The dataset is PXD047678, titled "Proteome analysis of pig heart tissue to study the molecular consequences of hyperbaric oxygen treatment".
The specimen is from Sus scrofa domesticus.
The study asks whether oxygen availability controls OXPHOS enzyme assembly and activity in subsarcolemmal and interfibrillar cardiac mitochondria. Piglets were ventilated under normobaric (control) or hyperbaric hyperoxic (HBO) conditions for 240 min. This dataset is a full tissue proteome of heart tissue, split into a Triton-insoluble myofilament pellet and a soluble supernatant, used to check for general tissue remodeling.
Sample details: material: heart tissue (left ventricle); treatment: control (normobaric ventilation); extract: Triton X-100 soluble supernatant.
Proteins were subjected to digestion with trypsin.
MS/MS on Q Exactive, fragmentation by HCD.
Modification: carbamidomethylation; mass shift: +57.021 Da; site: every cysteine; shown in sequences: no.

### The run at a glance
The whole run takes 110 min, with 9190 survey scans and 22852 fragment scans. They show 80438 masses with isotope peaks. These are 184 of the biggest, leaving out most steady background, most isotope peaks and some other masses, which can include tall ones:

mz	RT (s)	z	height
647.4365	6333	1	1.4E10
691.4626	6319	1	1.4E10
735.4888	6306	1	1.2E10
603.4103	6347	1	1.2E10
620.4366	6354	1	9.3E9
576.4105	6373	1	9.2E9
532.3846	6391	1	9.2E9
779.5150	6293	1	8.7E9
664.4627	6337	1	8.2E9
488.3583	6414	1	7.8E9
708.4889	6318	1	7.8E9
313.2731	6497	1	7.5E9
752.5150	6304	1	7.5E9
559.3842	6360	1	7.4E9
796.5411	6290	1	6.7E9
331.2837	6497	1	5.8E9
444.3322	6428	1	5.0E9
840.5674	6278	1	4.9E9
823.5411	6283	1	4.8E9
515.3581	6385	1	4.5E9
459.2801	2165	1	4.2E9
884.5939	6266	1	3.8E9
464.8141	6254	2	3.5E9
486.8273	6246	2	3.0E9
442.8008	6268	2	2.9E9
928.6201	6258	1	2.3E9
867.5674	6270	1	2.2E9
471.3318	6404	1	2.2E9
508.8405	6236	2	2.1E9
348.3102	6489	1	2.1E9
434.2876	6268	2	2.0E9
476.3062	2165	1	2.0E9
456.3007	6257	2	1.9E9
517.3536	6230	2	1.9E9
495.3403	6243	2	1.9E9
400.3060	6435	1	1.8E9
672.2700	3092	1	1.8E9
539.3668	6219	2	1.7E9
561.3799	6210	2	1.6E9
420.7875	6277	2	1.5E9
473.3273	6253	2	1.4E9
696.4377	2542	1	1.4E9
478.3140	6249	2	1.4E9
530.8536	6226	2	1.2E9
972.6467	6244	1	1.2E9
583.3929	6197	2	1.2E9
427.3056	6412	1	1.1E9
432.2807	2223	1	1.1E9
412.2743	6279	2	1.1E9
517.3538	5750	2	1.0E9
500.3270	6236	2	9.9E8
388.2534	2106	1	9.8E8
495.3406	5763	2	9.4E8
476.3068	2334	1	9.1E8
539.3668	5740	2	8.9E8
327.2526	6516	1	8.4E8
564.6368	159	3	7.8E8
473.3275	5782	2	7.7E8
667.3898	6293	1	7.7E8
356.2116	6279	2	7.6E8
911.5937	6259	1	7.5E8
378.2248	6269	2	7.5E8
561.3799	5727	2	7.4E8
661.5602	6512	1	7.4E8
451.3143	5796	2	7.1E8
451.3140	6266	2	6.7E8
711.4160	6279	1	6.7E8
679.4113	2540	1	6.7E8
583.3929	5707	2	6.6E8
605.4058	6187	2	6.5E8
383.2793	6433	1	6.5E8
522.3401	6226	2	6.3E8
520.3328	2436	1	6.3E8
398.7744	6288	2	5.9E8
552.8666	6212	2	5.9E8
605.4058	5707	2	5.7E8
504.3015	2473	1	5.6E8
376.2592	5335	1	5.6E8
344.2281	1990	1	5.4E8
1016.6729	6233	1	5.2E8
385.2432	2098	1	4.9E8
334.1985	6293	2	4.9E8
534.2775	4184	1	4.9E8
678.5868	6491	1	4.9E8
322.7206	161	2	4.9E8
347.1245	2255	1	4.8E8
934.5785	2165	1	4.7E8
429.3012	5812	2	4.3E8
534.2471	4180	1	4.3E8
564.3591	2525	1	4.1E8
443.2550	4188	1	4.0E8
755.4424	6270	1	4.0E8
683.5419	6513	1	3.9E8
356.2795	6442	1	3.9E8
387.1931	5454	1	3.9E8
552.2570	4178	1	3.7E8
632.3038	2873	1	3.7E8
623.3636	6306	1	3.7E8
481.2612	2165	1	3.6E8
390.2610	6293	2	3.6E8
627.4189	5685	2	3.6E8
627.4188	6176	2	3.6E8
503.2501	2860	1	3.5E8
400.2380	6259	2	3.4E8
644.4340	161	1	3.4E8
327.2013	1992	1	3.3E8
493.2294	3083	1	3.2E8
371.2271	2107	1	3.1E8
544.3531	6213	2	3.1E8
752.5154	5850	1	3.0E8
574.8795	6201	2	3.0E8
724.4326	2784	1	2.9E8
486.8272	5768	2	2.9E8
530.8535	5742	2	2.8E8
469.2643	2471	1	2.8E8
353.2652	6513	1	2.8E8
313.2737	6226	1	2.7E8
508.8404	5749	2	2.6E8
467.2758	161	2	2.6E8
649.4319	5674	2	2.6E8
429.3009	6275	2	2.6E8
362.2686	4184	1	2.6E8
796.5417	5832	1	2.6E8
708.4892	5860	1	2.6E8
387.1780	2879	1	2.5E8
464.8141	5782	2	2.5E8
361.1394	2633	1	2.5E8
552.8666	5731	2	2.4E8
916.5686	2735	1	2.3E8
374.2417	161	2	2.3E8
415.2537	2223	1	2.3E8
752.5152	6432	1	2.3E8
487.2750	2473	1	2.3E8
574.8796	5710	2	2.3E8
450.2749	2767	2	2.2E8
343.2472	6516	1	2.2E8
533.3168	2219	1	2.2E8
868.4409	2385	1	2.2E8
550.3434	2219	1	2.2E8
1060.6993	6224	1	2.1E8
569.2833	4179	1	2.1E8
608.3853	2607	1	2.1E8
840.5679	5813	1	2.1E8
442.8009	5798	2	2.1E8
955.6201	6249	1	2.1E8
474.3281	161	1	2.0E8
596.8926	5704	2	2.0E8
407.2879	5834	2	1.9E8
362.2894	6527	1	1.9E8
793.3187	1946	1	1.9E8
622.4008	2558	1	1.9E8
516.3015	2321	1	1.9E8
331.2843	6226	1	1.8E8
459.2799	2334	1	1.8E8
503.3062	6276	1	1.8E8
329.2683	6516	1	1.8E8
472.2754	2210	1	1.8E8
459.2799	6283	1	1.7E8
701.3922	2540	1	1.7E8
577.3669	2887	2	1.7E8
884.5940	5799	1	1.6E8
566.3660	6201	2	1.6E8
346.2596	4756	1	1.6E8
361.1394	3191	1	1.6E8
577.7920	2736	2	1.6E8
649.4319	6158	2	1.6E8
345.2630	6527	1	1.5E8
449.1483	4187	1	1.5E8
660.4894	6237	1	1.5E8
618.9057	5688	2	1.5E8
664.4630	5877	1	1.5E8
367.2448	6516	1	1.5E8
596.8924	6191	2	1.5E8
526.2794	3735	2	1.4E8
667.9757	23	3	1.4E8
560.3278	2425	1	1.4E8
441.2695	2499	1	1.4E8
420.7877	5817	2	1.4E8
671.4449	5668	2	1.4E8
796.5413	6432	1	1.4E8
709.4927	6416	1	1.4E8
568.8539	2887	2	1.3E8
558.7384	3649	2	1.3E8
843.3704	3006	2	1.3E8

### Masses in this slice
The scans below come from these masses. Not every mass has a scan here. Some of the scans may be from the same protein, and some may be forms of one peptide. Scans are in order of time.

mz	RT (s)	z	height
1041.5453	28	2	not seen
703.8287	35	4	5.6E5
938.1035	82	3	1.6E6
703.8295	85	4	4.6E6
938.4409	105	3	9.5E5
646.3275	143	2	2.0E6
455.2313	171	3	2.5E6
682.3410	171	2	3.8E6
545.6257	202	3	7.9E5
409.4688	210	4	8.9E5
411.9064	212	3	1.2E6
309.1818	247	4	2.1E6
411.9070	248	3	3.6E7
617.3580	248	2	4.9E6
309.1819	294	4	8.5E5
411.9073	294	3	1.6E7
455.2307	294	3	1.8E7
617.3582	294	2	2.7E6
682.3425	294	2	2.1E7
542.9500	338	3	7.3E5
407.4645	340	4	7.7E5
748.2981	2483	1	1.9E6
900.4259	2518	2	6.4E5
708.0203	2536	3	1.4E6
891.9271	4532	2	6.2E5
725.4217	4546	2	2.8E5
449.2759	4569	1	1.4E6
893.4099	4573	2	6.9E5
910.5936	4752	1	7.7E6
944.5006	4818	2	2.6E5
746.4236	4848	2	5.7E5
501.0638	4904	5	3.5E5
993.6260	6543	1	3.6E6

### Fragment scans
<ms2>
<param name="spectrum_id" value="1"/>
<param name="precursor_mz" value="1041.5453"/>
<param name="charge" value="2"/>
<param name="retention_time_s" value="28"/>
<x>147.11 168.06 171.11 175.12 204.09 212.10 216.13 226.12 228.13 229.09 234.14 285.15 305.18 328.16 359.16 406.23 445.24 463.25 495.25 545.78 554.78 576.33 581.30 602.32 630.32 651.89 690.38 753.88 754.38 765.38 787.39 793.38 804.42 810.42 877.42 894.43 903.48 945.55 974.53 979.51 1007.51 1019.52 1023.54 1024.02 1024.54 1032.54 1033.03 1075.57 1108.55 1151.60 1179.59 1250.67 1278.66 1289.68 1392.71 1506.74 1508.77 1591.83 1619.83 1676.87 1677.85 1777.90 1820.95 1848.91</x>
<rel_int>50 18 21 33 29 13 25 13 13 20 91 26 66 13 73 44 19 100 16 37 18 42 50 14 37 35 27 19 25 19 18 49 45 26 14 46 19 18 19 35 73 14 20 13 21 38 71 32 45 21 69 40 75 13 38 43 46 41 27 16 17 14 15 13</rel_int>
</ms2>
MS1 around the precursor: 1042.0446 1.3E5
Match: RSDTGLYTITAVNNLGTASK (high, 99%)
From: Titin (A0A8D0P1X1)
Fragment ions: 147.11 = y1, 171.11 = int GL, 216.13 = y2-H2O, 228.13 = int NL, 229.09 = int NN, 234.14 = y2, 285.15 = int AVN, 305.18 = y3, 328.16 = int VNN, 359.16 = b3, 406.23 = y4, 445.24 = y5-H2O, 463.25 = y5, 545.78 = b10-H2O²⁺, 554.78 = b10²⁺, 576.33 = y6, 581.30 = b11-H2O²⁺, 602.32 = a6, 630.32 = b6, 690.38 = y7, 753.88 = b14²⁺, 754.38 = b14²⁺ iso1, 765.38 = a7, 787.39 = y8-NH3, 793.38 = b7, 804.42 = y8, 810.42 = b15²⁺, 894.43 = b8, 903.48 = y9, 974.53 = y10, 979.51 = a9, 1007.51 = b9, 1032.54 = p-H2O²⁺, 1033.03 = p-NH3²⁺, 1075.57 = y11, 1108.55 = b10, 1151.60 = a11, 1179.59 = b11, 1250.67 = a12, 1278.66 = b12, 1289.68 = y13, 1392.71 = b13, 1506.74 = b14, 1591.83 = a15, 1619.83 = b15, 1676.87 = b16, 1777.90 = b17, 1820.95 = y18-H2O, 1848.91 = b18

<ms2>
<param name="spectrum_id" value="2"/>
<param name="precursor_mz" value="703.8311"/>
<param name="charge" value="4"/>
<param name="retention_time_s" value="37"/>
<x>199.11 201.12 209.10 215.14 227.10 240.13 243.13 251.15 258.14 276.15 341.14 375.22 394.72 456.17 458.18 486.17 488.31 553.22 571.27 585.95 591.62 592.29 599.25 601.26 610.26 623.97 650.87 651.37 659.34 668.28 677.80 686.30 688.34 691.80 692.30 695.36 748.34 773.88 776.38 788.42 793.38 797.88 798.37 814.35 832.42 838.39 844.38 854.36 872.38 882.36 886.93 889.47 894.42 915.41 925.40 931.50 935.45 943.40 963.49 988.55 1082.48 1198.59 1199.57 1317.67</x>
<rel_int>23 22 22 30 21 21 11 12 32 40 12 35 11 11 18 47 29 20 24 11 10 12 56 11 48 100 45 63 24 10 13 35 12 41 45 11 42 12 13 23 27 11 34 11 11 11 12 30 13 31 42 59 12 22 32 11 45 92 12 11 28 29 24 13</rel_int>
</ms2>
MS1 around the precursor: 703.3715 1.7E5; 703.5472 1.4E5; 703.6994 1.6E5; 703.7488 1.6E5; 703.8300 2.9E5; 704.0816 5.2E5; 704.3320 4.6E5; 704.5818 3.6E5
Match: TSCHISWAPPENDGGSQVTHYIVEK (high, 99%)
From: Titin (A0A8D0P1X1)
Fragment ions: 199.11 = int PE-CO, 201.12 = int IS, 227.10 = int PE, 251.15 = int HI, 258.14 = y2-H2O, 276.15 = y2, 341.14 = int PEN, 375.22 = y3, 394.72 = y6²⁺, 456.17 = int PEND, 458.18 = a4, 486.17 = b4, 488.31 = y4, 553.22 = int PPEND, 571.27 = a5, 591.62 = y16³⁺, 599.25 = b5, 623.97 = y17³⁺, 651.37 = y5, 659.34 = y12²⁺, 668.28 = b6-H2O, 686.30 = b6, 773.88 = y14²⁺, 776.38 = y21³⁺, 788.42 = y6, 838.39 = y15²⁺, 844.38 = a7, 854.36 = b7-H2O, 872.38 = b7, 886.93 = y16²⁺, 889.47 = y7, 915.41 = a8, 925.40 = b8-H2O, 935.45 = y17²⁺, 943.40 = b8, 988.55 = y8, 1317.67 = y12

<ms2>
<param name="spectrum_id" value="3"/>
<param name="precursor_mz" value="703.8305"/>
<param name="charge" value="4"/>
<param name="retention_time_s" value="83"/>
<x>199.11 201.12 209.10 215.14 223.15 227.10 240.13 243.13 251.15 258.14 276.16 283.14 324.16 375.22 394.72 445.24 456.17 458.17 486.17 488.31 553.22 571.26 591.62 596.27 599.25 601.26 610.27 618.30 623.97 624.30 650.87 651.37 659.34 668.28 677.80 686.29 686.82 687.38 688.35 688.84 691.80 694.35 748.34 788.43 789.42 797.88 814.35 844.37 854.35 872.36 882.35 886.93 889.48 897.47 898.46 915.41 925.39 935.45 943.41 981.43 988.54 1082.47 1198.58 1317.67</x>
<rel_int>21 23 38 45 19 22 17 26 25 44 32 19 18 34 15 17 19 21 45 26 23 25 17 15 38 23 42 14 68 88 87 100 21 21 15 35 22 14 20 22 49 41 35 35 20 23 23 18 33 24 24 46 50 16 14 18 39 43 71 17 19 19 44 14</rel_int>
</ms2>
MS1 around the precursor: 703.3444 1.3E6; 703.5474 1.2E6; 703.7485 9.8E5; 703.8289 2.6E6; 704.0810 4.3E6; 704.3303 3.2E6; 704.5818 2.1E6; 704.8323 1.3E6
Same precursor as scan 2. Recurring here: scan 2's y7, y8, y12, y12²⁺, y16²⁺, y16³⁺, y17²⁺ and y17³⁺.
Match: TSCHISWAPPENDGGSQVTHYIVEK (high, 99%)
From: Titin (A0A8D0P1X1)
Fragment ions: 199.11 = int PE-CO, 201.12 = int IS, 223.15 = int HI-CO, 227.10 = int PE, 251.15 = int HI, 258.14 = y2-H2O, 276.16 = y2, 324.16 = int PPE, 375.22 = y3, 394.72 = y6²⁺, 445.24 = y7²⁺, 456.17 = int PEND, 486.17 = b4, 488.31 = y4, 553.22 = int PPEND, 571.26 = a5, 591.62 = y16³⁺, 599.25 = b5, 623.97 = y17³⁺, 624.30 = y17³⁺ iso1, 651.37 = y5, 659.34 = y12²⁺, 668.28 = b6-H2O, 686.29 = b6, 788.43 = y6, 844.37 = a7, 854.35 = b7-H2O, 872.36 = b7, 886.93 = y16²⁺, 889.48 = y7, 915.41 = a8, 925.39 = b8-H2O, 935.45 = y17²⁺, 943.41 = b8, 988.54 = y8, 1317.67 = y12

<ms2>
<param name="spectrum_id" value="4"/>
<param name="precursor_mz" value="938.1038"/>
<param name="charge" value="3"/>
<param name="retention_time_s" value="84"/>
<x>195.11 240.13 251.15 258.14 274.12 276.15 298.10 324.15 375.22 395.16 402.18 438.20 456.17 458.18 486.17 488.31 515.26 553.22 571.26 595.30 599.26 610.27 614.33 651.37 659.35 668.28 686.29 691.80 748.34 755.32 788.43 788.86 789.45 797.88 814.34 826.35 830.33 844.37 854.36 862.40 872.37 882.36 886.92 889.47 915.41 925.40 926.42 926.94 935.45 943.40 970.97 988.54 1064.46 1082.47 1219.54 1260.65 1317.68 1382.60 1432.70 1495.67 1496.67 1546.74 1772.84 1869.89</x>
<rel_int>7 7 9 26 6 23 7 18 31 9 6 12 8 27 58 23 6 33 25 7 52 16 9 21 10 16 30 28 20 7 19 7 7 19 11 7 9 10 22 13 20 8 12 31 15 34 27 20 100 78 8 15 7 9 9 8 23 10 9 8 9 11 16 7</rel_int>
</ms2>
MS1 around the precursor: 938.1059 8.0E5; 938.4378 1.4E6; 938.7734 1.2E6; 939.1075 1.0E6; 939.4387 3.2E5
The same neutral mass as scan 3, at another charge and at about the same time. Shared peaks include scan 3's y5, y6, y7, y8, y12, y12²⁺, y16²⁺ and y17²⁺.
Match: TSCHISWAPPENDGGSQVTHYIVEK (high, 99%)
From: Titin (A0A8D0P1X1)
Fragment ions: 195.11 = int PP, 251.15 = int HI, 258.14 = y2-H2O, 274.12 = int SW, 276.15 = y2, 298.10 = int CH, 324.15 = int PPE, 375.22 = y3, 402.18 = int THY, 438.20 = int PPEN, 458.18 = a4, 486.17 = b4, 488.31 = y4, 515.26 = int THYI, 553.22 = int PPEND, 571.26 = a5, 599.26 = b5, 651.37 = y5, 659.35 = y12²⁺, 668.28 = b6-H2O, 686.29 = b6, 788.43 = y6, 844.37 = a7, 854.36 = b7-H2O, 872.37 = b7, 886.92 = y16²⁺, 889.47 = y7, 915.41 = a8, 925.40 = b8-H2O, 926.94 = y17-NH3²⁺, 935.45 = y17²⁺, 943.40 = b8, 970.97 = y18²⁺, 988.54 = y8, 1219.54 = b22²⁺, 1260.65 = y11, 1317.68 = y12, 1432.70 = y13, 1546.74 = y14, 1772.84 = y16, 1869.89 = y17

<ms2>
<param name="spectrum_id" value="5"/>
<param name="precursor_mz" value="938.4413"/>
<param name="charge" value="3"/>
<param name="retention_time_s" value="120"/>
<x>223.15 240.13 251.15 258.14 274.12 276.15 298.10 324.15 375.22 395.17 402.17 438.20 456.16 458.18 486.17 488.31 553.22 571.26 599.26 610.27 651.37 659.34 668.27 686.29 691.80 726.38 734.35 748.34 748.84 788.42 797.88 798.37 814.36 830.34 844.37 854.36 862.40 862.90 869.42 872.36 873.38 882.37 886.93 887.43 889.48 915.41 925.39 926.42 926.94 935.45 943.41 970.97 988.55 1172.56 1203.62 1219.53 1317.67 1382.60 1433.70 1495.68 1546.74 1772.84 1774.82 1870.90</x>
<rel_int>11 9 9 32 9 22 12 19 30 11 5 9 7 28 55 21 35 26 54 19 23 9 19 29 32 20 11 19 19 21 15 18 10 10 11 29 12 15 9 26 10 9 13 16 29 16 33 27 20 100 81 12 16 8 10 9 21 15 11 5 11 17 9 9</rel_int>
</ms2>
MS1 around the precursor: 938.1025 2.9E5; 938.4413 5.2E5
Match: TSCHISWAPPENDGGSQVTHYIVEK selected as M+1 (high, 99%)
From: Titin (A0A8D0P1X1)
Fragment ions: 223.15 = int HI-CO, 251.15 = int HI, 258.14 = y2-H2O, 274.12 = int SW, 276.15 = y2, 298.10 = int CH, 324.15 = int PPE, 375.22 = y3, 402.17 = int THY, 438.20 = int PPEN, 458.18 = a4, 486.17 = b4, 488.31 = y4, 553.22 = int PPEND, 571.26 = a5, 599.26 = b5, 651.37 = y5, 659.34 = y12²⁺, 668.27 = b6-H2O, 686.29 = b6, 788.42 = y6, 844.37 = a7, 854.36 = b7-H2O, 872.36 = b7, 886.93 = y16²⁺, 889.48 = y7, 915.41 = a8, 925.39 = b8-H2O, 926.94 = y17-NH3²⁺, 935.45 = y17²⁺, 943.41 = b8, 970.97 = y18²⁺, 988.55 = y8, 1203.62 = y10, 1219.53 = b22²⁺, 1317.67 = y12, 1546.74 = y14, 1772.84 = y16

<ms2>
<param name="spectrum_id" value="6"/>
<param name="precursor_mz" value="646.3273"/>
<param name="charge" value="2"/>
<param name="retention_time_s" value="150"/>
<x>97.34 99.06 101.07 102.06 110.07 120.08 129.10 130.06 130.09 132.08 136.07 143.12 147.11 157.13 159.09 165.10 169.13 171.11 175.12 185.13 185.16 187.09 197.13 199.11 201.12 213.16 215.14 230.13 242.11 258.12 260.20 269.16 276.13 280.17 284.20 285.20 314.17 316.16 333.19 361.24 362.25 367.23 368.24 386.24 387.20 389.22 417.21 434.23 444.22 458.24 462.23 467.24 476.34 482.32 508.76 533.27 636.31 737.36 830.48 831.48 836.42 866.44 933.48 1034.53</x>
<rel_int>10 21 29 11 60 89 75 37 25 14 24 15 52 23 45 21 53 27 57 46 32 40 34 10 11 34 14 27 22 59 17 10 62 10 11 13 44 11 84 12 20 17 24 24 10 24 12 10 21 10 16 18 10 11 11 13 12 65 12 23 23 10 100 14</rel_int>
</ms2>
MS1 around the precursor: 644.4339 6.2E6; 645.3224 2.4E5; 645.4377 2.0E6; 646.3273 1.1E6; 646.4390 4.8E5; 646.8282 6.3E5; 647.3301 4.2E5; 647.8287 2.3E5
Match: AWTPVTCTVTR (high, 99%)
From: Titin (A0A8D0P1X1)
Fragment ions: 159.09 = imm(W), 175.12 = y1, 230.13 = a2, 258.12 = b2, 458.24 = y8-H2O²⁺, 467.24 = y8²⁺, 508.76 = y9-H2O²⁺, 636.31 = y5, 737.36 = y6, 836.42 = y7, 933.48 = y8, 1034.53 = y9

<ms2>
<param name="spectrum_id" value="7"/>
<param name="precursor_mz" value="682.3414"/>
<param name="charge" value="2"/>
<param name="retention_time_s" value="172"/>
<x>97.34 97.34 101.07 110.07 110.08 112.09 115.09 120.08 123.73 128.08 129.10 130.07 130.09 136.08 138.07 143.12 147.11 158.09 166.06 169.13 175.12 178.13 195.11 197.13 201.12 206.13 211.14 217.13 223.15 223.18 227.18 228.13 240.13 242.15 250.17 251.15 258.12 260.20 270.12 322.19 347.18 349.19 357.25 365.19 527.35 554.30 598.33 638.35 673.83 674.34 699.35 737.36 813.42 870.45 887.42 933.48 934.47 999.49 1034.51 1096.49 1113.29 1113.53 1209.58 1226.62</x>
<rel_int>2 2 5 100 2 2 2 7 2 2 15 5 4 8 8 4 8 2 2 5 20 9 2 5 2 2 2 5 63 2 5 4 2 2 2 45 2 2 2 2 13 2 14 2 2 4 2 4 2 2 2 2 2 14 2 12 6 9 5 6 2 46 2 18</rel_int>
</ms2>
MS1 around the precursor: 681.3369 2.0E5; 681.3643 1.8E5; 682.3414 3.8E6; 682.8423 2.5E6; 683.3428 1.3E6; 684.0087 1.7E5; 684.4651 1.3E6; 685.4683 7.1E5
Match: HLNEGSQYLFR (high, 99%)
From: Titin (A0A8D0P1X1)
Fragment ions: 101.07 = imm(Q), 110.07 = imm(H), 112.09 = imm(R-NH3), 120.08 = imm(F), 136.08 = imm(Y), 158.09 = y1-NH3, 175.12 = y1, 223.15 = a2, 228.13 = int LN, 251.15 = b2, 322.19 = y2, 347.18 = b3-H2O, 365.19 = b3, 598.33 = y4, 673.83 = p-NH3²⁺, 813.42 = y6, 870.45 = y7, 999.49 = y8, 1113.53 = y9, 1209.58 = y10-NH3, 1226.62 = y10

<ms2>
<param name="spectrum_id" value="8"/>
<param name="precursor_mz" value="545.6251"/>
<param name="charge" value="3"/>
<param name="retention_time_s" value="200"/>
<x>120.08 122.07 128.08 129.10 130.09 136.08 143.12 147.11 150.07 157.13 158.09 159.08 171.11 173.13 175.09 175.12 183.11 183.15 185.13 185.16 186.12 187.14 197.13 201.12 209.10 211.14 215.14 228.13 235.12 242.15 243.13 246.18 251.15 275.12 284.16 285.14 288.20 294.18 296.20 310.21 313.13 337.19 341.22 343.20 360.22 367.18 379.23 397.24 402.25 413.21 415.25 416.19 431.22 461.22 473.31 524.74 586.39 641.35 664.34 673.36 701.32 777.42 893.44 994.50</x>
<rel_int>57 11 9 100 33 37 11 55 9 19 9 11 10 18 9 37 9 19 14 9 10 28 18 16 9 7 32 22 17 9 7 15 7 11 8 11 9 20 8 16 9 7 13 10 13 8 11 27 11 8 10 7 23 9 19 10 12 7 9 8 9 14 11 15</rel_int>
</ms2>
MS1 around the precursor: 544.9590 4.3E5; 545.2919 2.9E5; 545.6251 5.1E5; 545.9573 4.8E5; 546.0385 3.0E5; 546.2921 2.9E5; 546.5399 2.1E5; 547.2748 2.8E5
Match: KTGGSPITGYHIEFK (fairly high, 90%)
From: Titin (A0A8D0P1X1)
Fragment ions: 120.08 = imm(F), 129.10 = y1-H2O, 130.09 = y1-NH3, 136.08 = imm(Y), 147.11 = y1, 294.18 = y2, 337.19 = y5²⁺, 413.21 = b5-H2O, 431.22 = b5, 641.35 = b7, 673.36 = y5, 893.44 = y7, 994.50 = y8

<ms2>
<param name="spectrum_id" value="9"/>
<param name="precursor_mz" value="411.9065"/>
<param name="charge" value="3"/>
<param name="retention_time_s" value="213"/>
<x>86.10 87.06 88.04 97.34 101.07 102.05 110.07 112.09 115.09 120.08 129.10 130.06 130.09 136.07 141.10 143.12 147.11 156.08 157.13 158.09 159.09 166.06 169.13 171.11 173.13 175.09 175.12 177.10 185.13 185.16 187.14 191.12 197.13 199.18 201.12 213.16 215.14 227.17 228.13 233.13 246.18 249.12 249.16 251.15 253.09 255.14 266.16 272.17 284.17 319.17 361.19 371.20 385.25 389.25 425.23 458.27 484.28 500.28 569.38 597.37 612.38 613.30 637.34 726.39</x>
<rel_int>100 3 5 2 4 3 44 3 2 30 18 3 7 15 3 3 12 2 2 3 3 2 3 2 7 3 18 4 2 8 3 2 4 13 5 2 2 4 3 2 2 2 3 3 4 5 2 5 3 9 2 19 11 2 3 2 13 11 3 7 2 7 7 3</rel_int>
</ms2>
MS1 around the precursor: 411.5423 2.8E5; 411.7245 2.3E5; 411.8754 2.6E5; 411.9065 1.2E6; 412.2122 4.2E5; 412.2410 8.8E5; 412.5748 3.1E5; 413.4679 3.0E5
Match: RVDIIHDLPR (high, 99%)
From: Titin (A0A8D0P1X1)
Fragment ions: 86.10 = imm(L/I), 88.04 = imm(D), 110.07 = imm(H), 112.09 = imm(R-NH3), 120.08 = b2-NH3²⁺, 158.09 = y1-NH3, 175.12 = y1, 177.10 = b3-H2O²⁺, 199.18 = int II-CO, 227.17 = int II, 251.15 = int IH, 253.09 = int HD, 255.14 = y2-NH3, 272.17 = y2, 319.17 = y5²⁺, 371.20 = b3, 385.25 = y3, 425.23 = b7²⁺, 484.28 = b4, 500.28 = y4, 597.37 = b5, 637.34 = y5

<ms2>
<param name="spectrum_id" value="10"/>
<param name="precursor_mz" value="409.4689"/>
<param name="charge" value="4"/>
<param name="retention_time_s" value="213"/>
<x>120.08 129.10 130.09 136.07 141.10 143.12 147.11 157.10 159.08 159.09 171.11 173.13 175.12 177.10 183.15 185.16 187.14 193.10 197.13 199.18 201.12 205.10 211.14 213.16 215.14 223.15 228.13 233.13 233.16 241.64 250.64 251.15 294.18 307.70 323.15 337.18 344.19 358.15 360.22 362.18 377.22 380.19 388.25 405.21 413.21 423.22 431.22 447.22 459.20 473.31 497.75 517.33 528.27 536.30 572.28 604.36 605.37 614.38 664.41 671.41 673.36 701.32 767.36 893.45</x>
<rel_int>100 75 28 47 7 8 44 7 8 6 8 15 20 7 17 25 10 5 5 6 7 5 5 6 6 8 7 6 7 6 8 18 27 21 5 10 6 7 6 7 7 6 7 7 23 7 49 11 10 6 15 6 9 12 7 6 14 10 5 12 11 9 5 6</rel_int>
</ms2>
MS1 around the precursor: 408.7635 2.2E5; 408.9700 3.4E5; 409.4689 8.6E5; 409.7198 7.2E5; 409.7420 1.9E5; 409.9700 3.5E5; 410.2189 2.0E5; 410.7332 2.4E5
The same neutral mass as scan 8, at another charge and at about the same time. Recurring here: scan 8's b5, y1, y2, y5, y5²⁺ and y7.
Match: KTGGSPITGYHIEFK (high, 99%)
From: Titin (A0A8D0P1X1)
Fragment ions: 120.08 = imm(F), 129.10 = y1-H2O, 130.09 = y1-NH3, 136.07 = imm(Y), 147.11 = y1, 159.08 = int TG, 183.15 = int PI-CO, 187.14 = int IT-CO, 197.13 = int IT-H2O, 211.14 = int PI, 215.14 = int IT, 223.15 = int HI-CO, 251.15 = int HI, 294.18 = y2, 337.18 = y5²⁺, 344.19 = b4, 358.15 = int GYH, 362.18 = int HIE-H2O, 380.19 = int HIE, 405.21 = p-NH3⁴⁺, 413.21 = b5-H2O, 423.22 = y3, 431.22 = b5, 447.22 = y7²⁺, 459.20 = int TGYH, 497.75 = y8²⁺, 528.27 = b6, 536.30 = y4, 673.36 = y5, 893.45 = y7

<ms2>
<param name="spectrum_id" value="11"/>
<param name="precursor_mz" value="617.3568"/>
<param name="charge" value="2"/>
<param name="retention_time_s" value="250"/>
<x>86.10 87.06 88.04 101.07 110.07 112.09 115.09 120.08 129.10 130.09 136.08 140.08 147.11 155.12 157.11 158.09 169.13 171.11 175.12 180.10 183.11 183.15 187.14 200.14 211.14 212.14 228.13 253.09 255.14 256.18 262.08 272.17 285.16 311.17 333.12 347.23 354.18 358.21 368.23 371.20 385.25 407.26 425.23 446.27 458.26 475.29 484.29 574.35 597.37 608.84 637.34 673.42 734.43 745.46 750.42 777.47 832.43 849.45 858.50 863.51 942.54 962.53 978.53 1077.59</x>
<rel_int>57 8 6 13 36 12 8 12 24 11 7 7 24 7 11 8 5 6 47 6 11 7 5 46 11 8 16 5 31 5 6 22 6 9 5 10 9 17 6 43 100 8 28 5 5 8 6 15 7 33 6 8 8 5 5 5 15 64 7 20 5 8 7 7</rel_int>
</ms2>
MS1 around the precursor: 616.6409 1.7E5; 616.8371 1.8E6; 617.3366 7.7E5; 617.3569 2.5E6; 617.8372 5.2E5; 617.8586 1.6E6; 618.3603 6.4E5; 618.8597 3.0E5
The same neutral mass as scan 9, in a different charge state. Recurring here: that scan's b3, b4, b5, b7²⁺, y1, y2, y3 and y5.
Match: RVDIIHDLPR (high, 99%)
From: Titin (A0A8D0P1X1)
Fragment ions: 86.10 = imm(L/I), 88.04 = imm(D), 110.07 = imm(H), 112.09 = imm(R-NH3), 157.11 = y1-H2O, 158.09 = y1-NH3, 175.12 = y1, 183.15 = int LP-CO, 211.14 = int LP, 253.09 = int HD, 255.14 = y2-NH3, 256.18 = b2, 272.17 = y2, 354.18 = b3-NH3, 368.23 = y3-NH3, 371.20 = b3, 385.25 = y3, 425.23 = b7²⁺, 484.29 = b4, 597.37 = b5, 608.84 = p-NH3²⁺, 637.34 = y5, 734.43 = b6, 750.42 = y6, 832.43 = b7-NH3, 849.45 = b7, 863.51 = y7, 962.53 = b8, 978.53 = y8, 1077.59 = y9
Likely interfering peptide: NLM(+15.99)NAVVQTVK, 2+, precursor 616.84. Ions: 147.11 = y1, 228.13 = b2, 347.23 = y3, 475.29 = y4, 574.35 = y5, 673.42 = y6, 858.50 = y8

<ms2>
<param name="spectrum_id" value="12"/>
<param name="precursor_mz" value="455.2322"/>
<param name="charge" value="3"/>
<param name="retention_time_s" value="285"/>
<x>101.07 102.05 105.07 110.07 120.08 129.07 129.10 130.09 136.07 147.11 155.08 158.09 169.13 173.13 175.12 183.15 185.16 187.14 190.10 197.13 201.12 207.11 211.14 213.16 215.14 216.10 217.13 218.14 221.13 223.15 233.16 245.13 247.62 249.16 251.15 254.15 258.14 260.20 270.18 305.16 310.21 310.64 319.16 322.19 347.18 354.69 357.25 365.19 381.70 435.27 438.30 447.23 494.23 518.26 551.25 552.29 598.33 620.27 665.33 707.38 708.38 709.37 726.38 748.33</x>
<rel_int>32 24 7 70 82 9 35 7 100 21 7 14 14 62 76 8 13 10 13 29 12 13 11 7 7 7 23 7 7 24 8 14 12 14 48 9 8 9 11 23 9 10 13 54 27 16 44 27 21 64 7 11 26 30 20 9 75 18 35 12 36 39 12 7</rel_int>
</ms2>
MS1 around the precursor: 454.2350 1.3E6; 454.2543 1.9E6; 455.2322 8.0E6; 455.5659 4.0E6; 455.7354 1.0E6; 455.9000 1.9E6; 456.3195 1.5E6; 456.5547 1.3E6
The same neutral mass as scan 7, in a different charge state, but 2 min later. Recurring here: that scan's b2, b3, y1, y2 and y4.
Match: HLNEGSQYLFR (high, 99%)
From: Titin (A0A8D0P1X1)
Fragment ions: 101.07 = imm(Q), 102.05 = imm(E), 110.07 = imm(H), 120.08 = imm(F), 136.07 = imm(Y), 158.09 = y1-NH3, 175.12 = y1, 216.10 = int SQ, 218.14 = y3²⁺, 223.15 = a2, 247.62 = b4²⁺, 251.15 = b2, 305.16 = y2-NH3, 310.64 = b6-H2O²⁺, 322.19 = y2, 347.18 = b3-H2O, 365.19 = b3, 435.27 = y3, 494.23 = b4, 598.33 = y4, 620.27 = b6-H2O, 726.38 = y5, 748.33 = b7-H2O

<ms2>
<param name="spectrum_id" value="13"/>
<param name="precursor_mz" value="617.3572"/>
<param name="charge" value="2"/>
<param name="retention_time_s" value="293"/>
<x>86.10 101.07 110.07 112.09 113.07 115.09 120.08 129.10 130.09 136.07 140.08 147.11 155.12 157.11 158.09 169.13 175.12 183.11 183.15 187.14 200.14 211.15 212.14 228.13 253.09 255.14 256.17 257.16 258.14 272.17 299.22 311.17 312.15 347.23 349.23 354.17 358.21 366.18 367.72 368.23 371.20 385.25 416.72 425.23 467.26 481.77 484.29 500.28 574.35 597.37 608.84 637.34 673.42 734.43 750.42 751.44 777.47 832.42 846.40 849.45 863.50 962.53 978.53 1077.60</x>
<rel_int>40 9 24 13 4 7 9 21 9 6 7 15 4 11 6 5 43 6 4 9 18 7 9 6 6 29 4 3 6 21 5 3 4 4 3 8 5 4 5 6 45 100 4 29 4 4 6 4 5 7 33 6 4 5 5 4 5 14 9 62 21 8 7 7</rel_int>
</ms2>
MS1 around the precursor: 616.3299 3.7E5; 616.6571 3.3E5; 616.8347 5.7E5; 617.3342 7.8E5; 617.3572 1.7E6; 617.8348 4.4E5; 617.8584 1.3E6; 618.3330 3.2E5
The same precursor as scan 11. Recurring here: scan 11's y1, y2, y3, y5, y6, y7, y8 and y9.
Match: RVDIIHDLPR (high, 99%)
From: Titin (A0A8D0P1X1)
Fragment ions: 86.10 = imm(L/I), 110.07 = imm(H), 112.09 = imm(R-NH3), 157.11 = y1-H2O, 158.09 = y1-NH3, 175.12 = y1, 253.09 = int HD, 255.14 = y2-NH3, 256.17 = b2, 272.17 = y2, 354.17 = b3-NH3, 366.18 = int IHD, 367.72 = b6²⁺, 368.23 = y3-NH3, 371.20 = b3, 385.25 = y3, 416.72 = b7-NH3²⁺, 425.23 = b7²⁺, 467.26 = b4-NH3, 481.77 = b8²⁺, 484.29 = b4, 500.28 = y4, 597.37 = b5, 608.84 = p-NH3²⁺, 637.34 = y5, 734.43 = b6, 750.42 = y6, 832.42 = b7-NH3, 849.45 = b7, 863.50 = y7, 962.53 = b8, 978.53 = y8, 1077.60 = y9

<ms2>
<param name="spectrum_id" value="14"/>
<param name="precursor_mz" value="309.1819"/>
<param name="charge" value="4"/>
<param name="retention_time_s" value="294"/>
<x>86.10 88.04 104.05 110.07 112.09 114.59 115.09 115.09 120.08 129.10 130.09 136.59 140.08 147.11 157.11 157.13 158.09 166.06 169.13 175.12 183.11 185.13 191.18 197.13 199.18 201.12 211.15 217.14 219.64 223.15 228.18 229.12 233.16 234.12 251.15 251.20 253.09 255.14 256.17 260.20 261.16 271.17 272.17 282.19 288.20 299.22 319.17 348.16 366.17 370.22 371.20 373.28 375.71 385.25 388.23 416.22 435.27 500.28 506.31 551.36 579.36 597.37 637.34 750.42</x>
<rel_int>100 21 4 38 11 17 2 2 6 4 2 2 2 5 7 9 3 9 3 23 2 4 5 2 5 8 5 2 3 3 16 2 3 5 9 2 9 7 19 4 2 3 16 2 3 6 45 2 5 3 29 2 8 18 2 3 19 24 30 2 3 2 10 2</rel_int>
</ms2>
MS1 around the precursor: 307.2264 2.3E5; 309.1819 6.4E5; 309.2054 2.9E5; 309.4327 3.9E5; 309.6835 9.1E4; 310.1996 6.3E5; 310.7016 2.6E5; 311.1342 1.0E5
The same neutral mass as scan 11, in a different charge state. Recurring here: scan 11's b2, b3, b5, y1, y2, y3, y5 and y6.
Match: RVDIIHDLPR (high, 99%)
From: Titin (A0A8D0P1X1)
Fragment ions: 86.10 = imm(L/I), 88.04 = imm(D), 110.07 = imm(H), 112.09 = imm(R-NH3), 120.08 = b2-NH3²⁺, 136.59 = y2²⁺, 157.11 = y1-H2O, 158.09 = y1-NH3, 175.12 = y1, 201.12 = int DI-CO, 223.15 = int IH-CO, 228.18 = a2, 229.12 = int DI, 251.15 = int IH, 253.09 = int HD, 255.14 = y2-NH3, 256.17 = b2, 272.17 = y2, 319.17 = y5²⁺, 366.17 = int IHD, 371.20 = b3, 375.71 = y6²⁺, 385.25 = y3, 416.22 = b7-H2O²⁺, 500.28 = y4, 579.36 = b5-H2O, 597.37 = b5, 637.34 = y5, 750.42 = y6

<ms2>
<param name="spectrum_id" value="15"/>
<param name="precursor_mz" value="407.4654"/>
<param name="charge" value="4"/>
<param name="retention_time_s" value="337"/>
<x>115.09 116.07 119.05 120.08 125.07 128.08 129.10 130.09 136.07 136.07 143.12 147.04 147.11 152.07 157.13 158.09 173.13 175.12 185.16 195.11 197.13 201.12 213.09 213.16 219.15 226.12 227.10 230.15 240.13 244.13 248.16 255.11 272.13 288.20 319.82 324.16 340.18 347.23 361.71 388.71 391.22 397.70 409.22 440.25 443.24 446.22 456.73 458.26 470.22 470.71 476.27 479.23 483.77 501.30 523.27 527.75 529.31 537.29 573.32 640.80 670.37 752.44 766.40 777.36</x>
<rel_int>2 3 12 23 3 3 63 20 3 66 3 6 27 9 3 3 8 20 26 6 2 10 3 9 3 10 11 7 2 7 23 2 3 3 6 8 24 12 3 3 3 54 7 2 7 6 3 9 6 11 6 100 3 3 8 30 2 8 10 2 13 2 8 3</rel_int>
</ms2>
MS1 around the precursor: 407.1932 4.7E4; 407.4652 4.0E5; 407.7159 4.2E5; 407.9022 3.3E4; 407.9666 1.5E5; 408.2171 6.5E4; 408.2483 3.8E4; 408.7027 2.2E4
Match: YDRPGRPDPPEVTK (fairly high, 90%)
From: Titin (A0A8D0P1X1)
Fragment ions: 116.07 = y2-NH3²⁺, 129.10 = y1-H2O, 130.09 = y1-NH3, 136.07 = imm(Y), 147.11 = y1, 173.13 = int VT-CO, 195.11 = int PP, 201.12 = int VT, 213.09 = int PD, 227.10 = int PE, 230.15 = y2-H2O, 248.16 = y2, 272.13 = int DR, 319.82 = b8³⁺, 324.16 = int PPE, 347.23 = y3, 458.26 = y4-H2O, 470.22 = b8-H2O²⁺, 470.71 = b8-NH3²⁺, 476.27 = y4, 479.23 = b8²⁺, 527.75 = b9²⁺, 573.32 = y5, 640.80 = b11²⁺, 670.37 = y6

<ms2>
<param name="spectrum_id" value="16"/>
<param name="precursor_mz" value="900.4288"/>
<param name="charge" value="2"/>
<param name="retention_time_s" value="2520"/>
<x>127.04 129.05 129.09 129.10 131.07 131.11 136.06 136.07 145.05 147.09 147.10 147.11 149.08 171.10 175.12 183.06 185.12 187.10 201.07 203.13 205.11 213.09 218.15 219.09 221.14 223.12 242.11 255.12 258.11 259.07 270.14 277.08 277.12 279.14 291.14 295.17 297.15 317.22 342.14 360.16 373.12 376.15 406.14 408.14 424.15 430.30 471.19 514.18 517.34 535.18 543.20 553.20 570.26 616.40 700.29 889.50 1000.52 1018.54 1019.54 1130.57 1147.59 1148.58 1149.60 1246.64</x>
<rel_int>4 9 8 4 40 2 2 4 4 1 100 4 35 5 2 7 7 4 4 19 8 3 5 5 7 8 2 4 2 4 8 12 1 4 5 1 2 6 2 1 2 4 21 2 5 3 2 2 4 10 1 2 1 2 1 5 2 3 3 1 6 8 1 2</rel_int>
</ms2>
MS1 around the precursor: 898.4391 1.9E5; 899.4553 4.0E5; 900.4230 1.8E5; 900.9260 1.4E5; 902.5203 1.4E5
Match: EFM(+15.99)EVEEGTDVSIVAK selected as M+1 (high, 99%)
From: Titin (A0A8D0P1X1)
Fragment ions: 129.10 = y1-H2O, 147.11 = y1, 218.15 = y2, 277.12 = b2, 317.22 = y3, 360.16 = b3-CH4SO, 406.14 = b3-H2O, 424.15 = b3, 430.30 = y4, 517.34 = y5, 535.18 = b4-H2O, 553.20 = b4, 616.40 = y6, 889.50 = y9, 1000.52 = y10-H2O, 1018.54 = y10, 1019.54 = y10 iso1, 1147.59 = y11, 1246.64 = y12

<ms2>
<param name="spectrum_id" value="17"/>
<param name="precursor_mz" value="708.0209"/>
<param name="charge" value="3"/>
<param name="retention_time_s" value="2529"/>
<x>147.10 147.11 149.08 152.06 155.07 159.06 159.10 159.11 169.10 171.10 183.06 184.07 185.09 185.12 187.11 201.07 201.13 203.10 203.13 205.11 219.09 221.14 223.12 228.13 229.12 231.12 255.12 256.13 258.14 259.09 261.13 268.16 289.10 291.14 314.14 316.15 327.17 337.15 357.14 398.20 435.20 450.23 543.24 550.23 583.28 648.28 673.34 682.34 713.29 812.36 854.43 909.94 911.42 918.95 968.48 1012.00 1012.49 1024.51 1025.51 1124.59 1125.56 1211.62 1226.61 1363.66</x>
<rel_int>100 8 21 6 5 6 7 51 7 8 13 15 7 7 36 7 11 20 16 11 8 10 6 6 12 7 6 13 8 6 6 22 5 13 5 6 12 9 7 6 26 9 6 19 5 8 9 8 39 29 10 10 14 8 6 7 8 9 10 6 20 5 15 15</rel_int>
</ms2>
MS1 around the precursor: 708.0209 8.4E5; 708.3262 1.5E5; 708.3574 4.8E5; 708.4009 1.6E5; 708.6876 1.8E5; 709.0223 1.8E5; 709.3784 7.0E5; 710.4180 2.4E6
Match: VSVESSAVHTTLVVYDCQK (high, 99%)
From: Titin (A0A8D0P1X1)
Fragment ions: 147.11 = y1, 159.11 = a2, 169.10 = b2-H2O, 185.09 = int TT-H2O, 187.11 = b2, 203.10 = int TT, 229.12 = int VE, 258.14 = y2-NH3, 268.16 = b3-H2O, 289.10 = int CQ, 316.15 = int SVE, 435.20 = y3, 550.23 = y4, 673.34 = y11-H2O²⁺, 682.34 = y11²⁺, 713.29 = y5, 812.36 = y6, 854.43 = y15²⁺, 909.94 = y16-H2O²⁺, 911.42 = y7, 918.95 = y16²⁺, 968.48 = y17²⁺, 1012.00 = y18²⁺, 1024.51 = y8, 1025.51 = y8 iso1, 1125.56 = y9, 1211.62 = b12, 1226.61 = y10, 1363.66 = y11

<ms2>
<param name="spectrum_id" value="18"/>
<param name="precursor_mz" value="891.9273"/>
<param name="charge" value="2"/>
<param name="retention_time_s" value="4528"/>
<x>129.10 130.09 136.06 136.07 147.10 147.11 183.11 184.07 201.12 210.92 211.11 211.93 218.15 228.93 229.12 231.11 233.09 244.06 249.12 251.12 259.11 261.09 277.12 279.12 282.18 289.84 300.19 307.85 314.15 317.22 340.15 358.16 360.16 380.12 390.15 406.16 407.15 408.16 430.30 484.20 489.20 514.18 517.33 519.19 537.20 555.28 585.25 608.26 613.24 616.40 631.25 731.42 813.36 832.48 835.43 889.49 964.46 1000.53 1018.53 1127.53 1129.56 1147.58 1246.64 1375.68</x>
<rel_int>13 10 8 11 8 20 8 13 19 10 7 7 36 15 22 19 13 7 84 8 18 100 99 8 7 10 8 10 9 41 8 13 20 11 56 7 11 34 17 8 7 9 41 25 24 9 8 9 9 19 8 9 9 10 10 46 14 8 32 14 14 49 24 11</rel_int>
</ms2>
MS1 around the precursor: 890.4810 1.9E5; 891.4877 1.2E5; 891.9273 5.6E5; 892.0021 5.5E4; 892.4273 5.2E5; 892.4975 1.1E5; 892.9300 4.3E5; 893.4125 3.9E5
Match: EFMEVEEGTDVSIVAK (high, 99%)
From: Titin (A0A8D0P1X1)
Fragment ions: 129.10 = y1-H2O, 130.09 = y1-NH3, 147.11 = y1, 201.12 = y2-NH3, 211.11 = int EV-H2O, 218.15 = y2, 229.12 = int EV, 233.09 = int ME-CO, 249.12 = a2, 259.11 = b2-H2O, 261.09 = int ME, 277.12 = b2, 300.19 = y3-NH3, 317.22 = y3, 340.15 = int EVE-H2O, 358.16 = int EVE, 360.16 = int MEV, 390.15 = b3-H2O, 408.16 = b3, 430.30 = y4, 489.20 = int MEVE, 517.33 = y5, 519.19 = b4-H2O, 537.20 = b4, 616.40 = y6, 731.42 = y7, 889.49 = y9, 1000.53 = y10-H2O, 1018.53 = y10, 1129.56 = y11-H2O, 1147.58 = y11, 1246.64 = y12, 1375.68 = y13

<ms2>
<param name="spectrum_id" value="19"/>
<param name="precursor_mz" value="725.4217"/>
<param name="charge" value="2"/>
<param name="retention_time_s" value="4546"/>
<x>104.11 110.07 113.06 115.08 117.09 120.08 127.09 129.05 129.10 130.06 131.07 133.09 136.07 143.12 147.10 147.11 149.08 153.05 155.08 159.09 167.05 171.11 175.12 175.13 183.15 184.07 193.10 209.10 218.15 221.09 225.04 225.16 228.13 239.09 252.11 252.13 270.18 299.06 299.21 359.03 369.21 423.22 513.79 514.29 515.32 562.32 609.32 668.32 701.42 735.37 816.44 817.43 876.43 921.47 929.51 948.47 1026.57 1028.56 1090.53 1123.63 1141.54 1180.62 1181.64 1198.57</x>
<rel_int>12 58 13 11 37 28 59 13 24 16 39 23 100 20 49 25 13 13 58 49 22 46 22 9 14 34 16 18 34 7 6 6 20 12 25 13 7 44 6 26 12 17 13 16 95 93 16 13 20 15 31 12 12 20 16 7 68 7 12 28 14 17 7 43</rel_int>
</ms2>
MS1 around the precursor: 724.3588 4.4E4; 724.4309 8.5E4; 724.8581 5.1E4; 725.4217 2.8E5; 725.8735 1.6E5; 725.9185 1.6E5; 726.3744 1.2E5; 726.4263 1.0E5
Match: IGVGPPLDSVPTVAK (high, 99%)
From: Titin (A0A8D0P1X1)
Fragment ions: 129.10 = y1-H2O, 143.12 = a2, 147.11 = y1, 171.11 = b2, 218.15 = y2, 252.13 = int GPP, 270.18 = b3, 299.21 = y3-H2O, 369.21 = int PTVA, 423.22 = int PPLD, 513.79 = y10²⁺, 514.29 = y10²⁺ iso1, 515.32 = y5, 562.32 = y11²⁺, 609.32 = int PPLDSV, 816.44 = y8, 1026.57 = y10, 1123.63 = y11

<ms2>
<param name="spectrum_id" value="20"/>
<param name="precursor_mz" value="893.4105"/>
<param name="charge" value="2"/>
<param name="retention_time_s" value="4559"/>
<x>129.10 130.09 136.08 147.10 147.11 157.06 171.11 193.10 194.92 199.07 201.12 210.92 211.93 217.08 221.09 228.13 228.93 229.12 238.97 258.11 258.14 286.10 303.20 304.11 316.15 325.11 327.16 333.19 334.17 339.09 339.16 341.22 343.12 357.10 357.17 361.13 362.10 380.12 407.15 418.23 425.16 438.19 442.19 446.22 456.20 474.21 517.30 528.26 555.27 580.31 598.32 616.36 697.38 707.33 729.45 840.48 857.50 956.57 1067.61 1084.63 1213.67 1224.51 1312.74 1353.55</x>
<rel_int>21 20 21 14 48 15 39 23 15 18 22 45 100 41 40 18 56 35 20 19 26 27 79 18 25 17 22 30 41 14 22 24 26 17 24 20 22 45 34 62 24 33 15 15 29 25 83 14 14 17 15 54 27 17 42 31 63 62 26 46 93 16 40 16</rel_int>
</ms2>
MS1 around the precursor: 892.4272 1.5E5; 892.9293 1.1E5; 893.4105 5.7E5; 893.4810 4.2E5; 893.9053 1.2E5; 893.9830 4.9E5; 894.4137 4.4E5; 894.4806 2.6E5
Match: GYIVEMQEEGTTDWK (fairly high, 90%)
From: Titin (A0A8D0P1X1)
Fragment ions: 129.10 = y1-H2O, 130.09 = y1-NH3, 136.08 = imm(Y), 147.11 = y1, 193.10 = a2, 221.09 = b2, 333.19 = y2, 334.17 = b3, 707.33 = y6, 1224.51 = y10, 1353.55 = y11

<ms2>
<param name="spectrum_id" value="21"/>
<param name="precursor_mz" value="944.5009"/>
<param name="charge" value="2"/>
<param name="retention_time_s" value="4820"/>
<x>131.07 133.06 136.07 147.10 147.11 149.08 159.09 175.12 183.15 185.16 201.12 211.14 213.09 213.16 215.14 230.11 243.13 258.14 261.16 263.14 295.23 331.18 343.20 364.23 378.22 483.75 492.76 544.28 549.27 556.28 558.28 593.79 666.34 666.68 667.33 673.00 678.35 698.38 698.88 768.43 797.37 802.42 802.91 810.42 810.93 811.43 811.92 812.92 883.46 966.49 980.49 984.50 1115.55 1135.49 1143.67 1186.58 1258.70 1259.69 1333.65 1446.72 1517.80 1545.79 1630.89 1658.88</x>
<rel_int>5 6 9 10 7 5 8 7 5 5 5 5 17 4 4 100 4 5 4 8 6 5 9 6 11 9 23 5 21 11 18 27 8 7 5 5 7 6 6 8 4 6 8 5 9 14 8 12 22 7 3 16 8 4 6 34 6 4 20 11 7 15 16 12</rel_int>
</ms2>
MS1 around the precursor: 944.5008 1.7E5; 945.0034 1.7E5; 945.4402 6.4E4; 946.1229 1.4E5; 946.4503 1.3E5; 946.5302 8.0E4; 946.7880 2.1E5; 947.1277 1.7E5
Match: RGQVDLVDTMAFLVIPN (high, 99%)
From: Titin (A0A8D0P1X1)
Fragment ions: 133.06 = y1, 183.15 = int IP-CO, 185.16 = int LV-CO, 211.14 = int IP, 213.09 = y2-NH3, 213.16 = int LV, 230.11 = y2, 261.16 = int FL, 343.20 = y3, 483.75 = b9-H2O²⁺, 492.76 = b9²⁺, 549.27 = b10-H2O²⁺, 556.28 = b5, 558.28 = b10²⁺, 593.79 = b11²⁺, 667.33 = b12²⁺, 768.43 = b7, 883.46 = b8, 966.49 = b9-H2O, 984.50 = b9, 1115.55 = b10, 1186.58 = b11, 1333.65 = b12, 1446.72 = b13, 1517.80 = a14, 1545.79 = b14, 1630.89 = a15, 1658.88 = b15

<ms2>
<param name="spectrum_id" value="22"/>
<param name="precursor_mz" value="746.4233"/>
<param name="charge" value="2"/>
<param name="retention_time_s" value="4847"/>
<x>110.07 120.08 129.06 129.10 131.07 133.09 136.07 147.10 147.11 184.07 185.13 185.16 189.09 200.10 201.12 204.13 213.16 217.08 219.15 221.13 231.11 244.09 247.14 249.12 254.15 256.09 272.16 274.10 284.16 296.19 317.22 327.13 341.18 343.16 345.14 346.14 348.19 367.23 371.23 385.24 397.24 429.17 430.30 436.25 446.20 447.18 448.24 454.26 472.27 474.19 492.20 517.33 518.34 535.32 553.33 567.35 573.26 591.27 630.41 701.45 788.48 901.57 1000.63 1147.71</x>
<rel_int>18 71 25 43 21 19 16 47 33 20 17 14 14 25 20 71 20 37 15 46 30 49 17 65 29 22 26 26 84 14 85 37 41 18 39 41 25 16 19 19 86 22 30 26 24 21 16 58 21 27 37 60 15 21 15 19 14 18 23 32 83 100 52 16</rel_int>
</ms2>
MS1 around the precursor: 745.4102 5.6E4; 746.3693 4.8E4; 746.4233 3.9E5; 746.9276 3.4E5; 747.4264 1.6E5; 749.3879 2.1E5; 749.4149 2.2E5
Match: AGDTFVLSAISILGK (high, 99%)
From: Titin (A0A8D0P1X1)
Fragment ions: 120.08 = imm(F), 129.06 = b2, 129.10 = y1-H2O, 147.11 = y1, 185.13 = int AI, 185.16 = int VL-CO, 189.09 = int DT-CO, 201.12 = int LS, 204.13 = y2, 213.16 = int VL, 217.08 = int DT, 219.15 = int FV-CO, 221.13 = int TF-CO, 231.11 = int TF-H2O, 244.09 = b3, 247.14 = int FV, 249.12 = int TF, 254.15 = int LSA-H2O, 256.09 = int GDT-H2O, 272.16 = int LSA, 274.10 = int GDT, 317.22 = y3, 327.13 = b4-H2O, 345.14 = b4, 348.19 = int TFV, 371.23 = int VLSA, 385.24 = int LSAI, 430.30 = y4, 474.19 = b5-H2O, 492.20 = b5, 517.33 = y5, 573.26 = b6-H2O, 591.27 = b6, 630.41 = y6, 701.45 = y7, 788.48 = y8, 901.57 = y9, 1000.63 = y10, 1147.71 = y11

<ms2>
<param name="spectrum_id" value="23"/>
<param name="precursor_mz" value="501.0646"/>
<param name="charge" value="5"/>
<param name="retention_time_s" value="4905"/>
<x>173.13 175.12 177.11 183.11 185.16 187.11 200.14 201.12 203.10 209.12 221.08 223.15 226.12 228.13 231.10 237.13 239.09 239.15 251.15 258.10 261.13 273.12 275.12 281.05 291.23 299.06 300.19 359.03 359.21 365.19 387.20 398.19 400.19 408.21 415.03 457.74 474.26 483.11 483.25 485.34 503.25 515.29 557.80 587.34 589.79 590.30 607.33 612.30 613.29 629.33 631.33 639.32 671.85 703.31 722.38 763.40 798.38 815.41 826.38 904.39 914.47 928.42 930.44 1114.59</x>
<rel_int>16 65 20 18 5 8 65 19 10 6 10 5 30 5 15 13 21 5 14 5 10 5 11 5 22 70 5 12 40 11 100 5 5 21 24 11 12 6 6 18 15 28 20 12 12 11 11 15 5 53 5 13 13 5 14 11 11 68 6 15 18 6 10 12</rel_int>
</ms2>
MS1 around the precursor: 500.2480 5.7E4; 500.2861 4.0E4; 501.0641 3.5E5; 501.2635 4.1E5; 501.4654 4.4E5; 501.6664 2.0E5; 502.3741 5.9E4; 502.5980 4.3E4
Match: NLHHVDVDKTEVSLVWNKPDR (high, 99%)
From: Titin (A0A8D0P1X1)
Fragment ions: 173.13 = int SL-CO, 175.12 = y1, 183.11 = int SL-H2O, 187.11 = int VS, 200.14 = a2, 201.12 = int SL, 203.10 = int TE-CO, 223.15 = int LH-CO, 228.13 = b2, 231.10 = int TE, 237.13 = int HV, 251.15 = int LH, 273.12 = y2-NH3, 275.12 = int HH, 300.19 = int VSL, 365.19 = b3, 387.20 = y3, 400.19 = int VWN, 408.21 = b7²⁺, 457.74 = y7²⁺, 515.29 = y4, 557.80 = y9²⁺, 607.33 = y10²⁺, 612.30 = y5-NH3, 629.33 = y5, 722.38 = y12²⁺, 798.38 = b7-NH3, 815.41 = b7, 914.47 = y7, 930.44 = b8, 1114.59 = y9

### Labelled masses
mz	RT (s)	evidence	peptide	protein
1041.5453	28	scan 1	RSDTGLYTITAVNNLGTASK	Titin (A0A8D0P1X1)
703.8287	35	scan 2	TSCHISWAPPENDGGSQVTHYIVEK	Titin (A0A8D0P1X1)
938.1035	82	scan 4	TSCHISWAPPENDGGSQVTHYIVEK	Titin (A0A8D0P1X1)
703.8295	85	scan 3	TSCHISWAPPENDGGSQVTHYIVEK	Titin (A0A8D0P1X1)
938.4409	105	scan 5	TSCHISWAPPENDGGSQVTHYIVEK selected as M+1	Titin (A0A8D0P1X1)
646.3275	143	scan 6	AWTPVTCTVTR	Titin (A0A8D0P1X1)
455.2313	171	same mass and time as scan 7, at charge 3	HLNEGSQYLFR	Titin (A0A8D0P1X1)
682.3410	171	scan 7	HLNEGSQYLFR	Titin (A0A8D0P1X1)
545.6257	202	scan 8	KTGGSPITGYHIEFK	Titin (A0A8D0P1X1)
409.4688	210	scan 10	KTGGSPITGYHIEFK	Titin (A0A8D0P1X1)
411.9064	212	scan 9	RVDIIHDLPR	Titin (A0A8D0P1X1)
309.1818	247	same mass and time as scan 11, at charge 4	RVDIIHDLPR	Titin (A0A8D0P1X1)
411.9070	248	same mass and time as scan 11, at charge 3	RVDIIHDLPR	Titin (A0A8D0P1X1)
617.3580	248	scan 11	RVDIIHDLPR	Titin (A0A8D0P1X1)
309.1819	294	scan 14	RVDIIHDLPR	Titin (A0A8D0P1X1)
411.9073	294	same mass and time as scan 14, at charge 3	RVDIIHDLPR	Titin (A0A8D0P1X1)
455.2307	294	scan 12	HLNEGSQYLFR	Titin (A0A8D0P1X1)
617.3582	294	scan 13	RVDIIHDLPR	Titin (A0A8D0P1X1)
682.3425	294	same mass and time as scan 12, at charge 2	HLNEGSQYLFR	Titin (A0A8D0P1X1)
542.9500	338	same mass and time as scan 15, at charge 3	YDRPGRPDPPEVTK	Titin (A0A8D0P1X1)
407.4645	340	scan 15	YDRPGRPDPPEVTK	Titin (A0A8D0P1X1)
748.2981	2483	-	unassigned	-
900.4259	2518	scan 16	EFM(+15.99)EVEEGTDVSIVAK selected as M+1	Titin (A0A8D0P1X1)
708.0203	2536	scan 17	VSVESSAVHTTLVVYDCQK	Titin (A0A8D0P1X1)
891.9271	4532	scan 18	EFMEVEEGTDVSIVAK	Titin (A0A8D0P1X1)
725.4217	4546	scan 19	IGVGPPLDSVPTVAK	Titin (A0A8D0P1X1)
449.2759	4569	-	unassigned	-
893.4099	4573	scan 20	GYIVEMQEEGTTDWK	Titin (A0A8D0P1X1)
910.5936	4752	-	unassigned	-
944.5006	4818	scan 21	RGQVDLVDTMAFLVIPN	Titin (A0A8D0P1X1)
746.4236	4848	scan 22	AGDTFVLSAISILGK	Titin (A0A8D0P1X1)
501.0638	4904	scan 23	NLHHVDVDKTEVSLVWNKPDR	Titin (A0A8D0P1X1)
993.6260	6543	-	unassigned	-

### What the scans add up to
- Scans 1, 2, 3, 4, 5, 6, 7, 8, 9, 10, 11, 12, 13, 14, 15, 16, 17, 18, 19, 20, 21, 22 and 23: 14 peptides of Titin (A0A8D0P1X1). These scans cover residues 9346-9360, 9732-9747, 9796-9815, 10270-10280, 10980-10990, 11023-11043, 11292-11306, 11562-11571, 12001-12014, 12259-12275, 12321-12345, 13637-13655, 13809-13823 and 14000-14014 of its 27034 residues.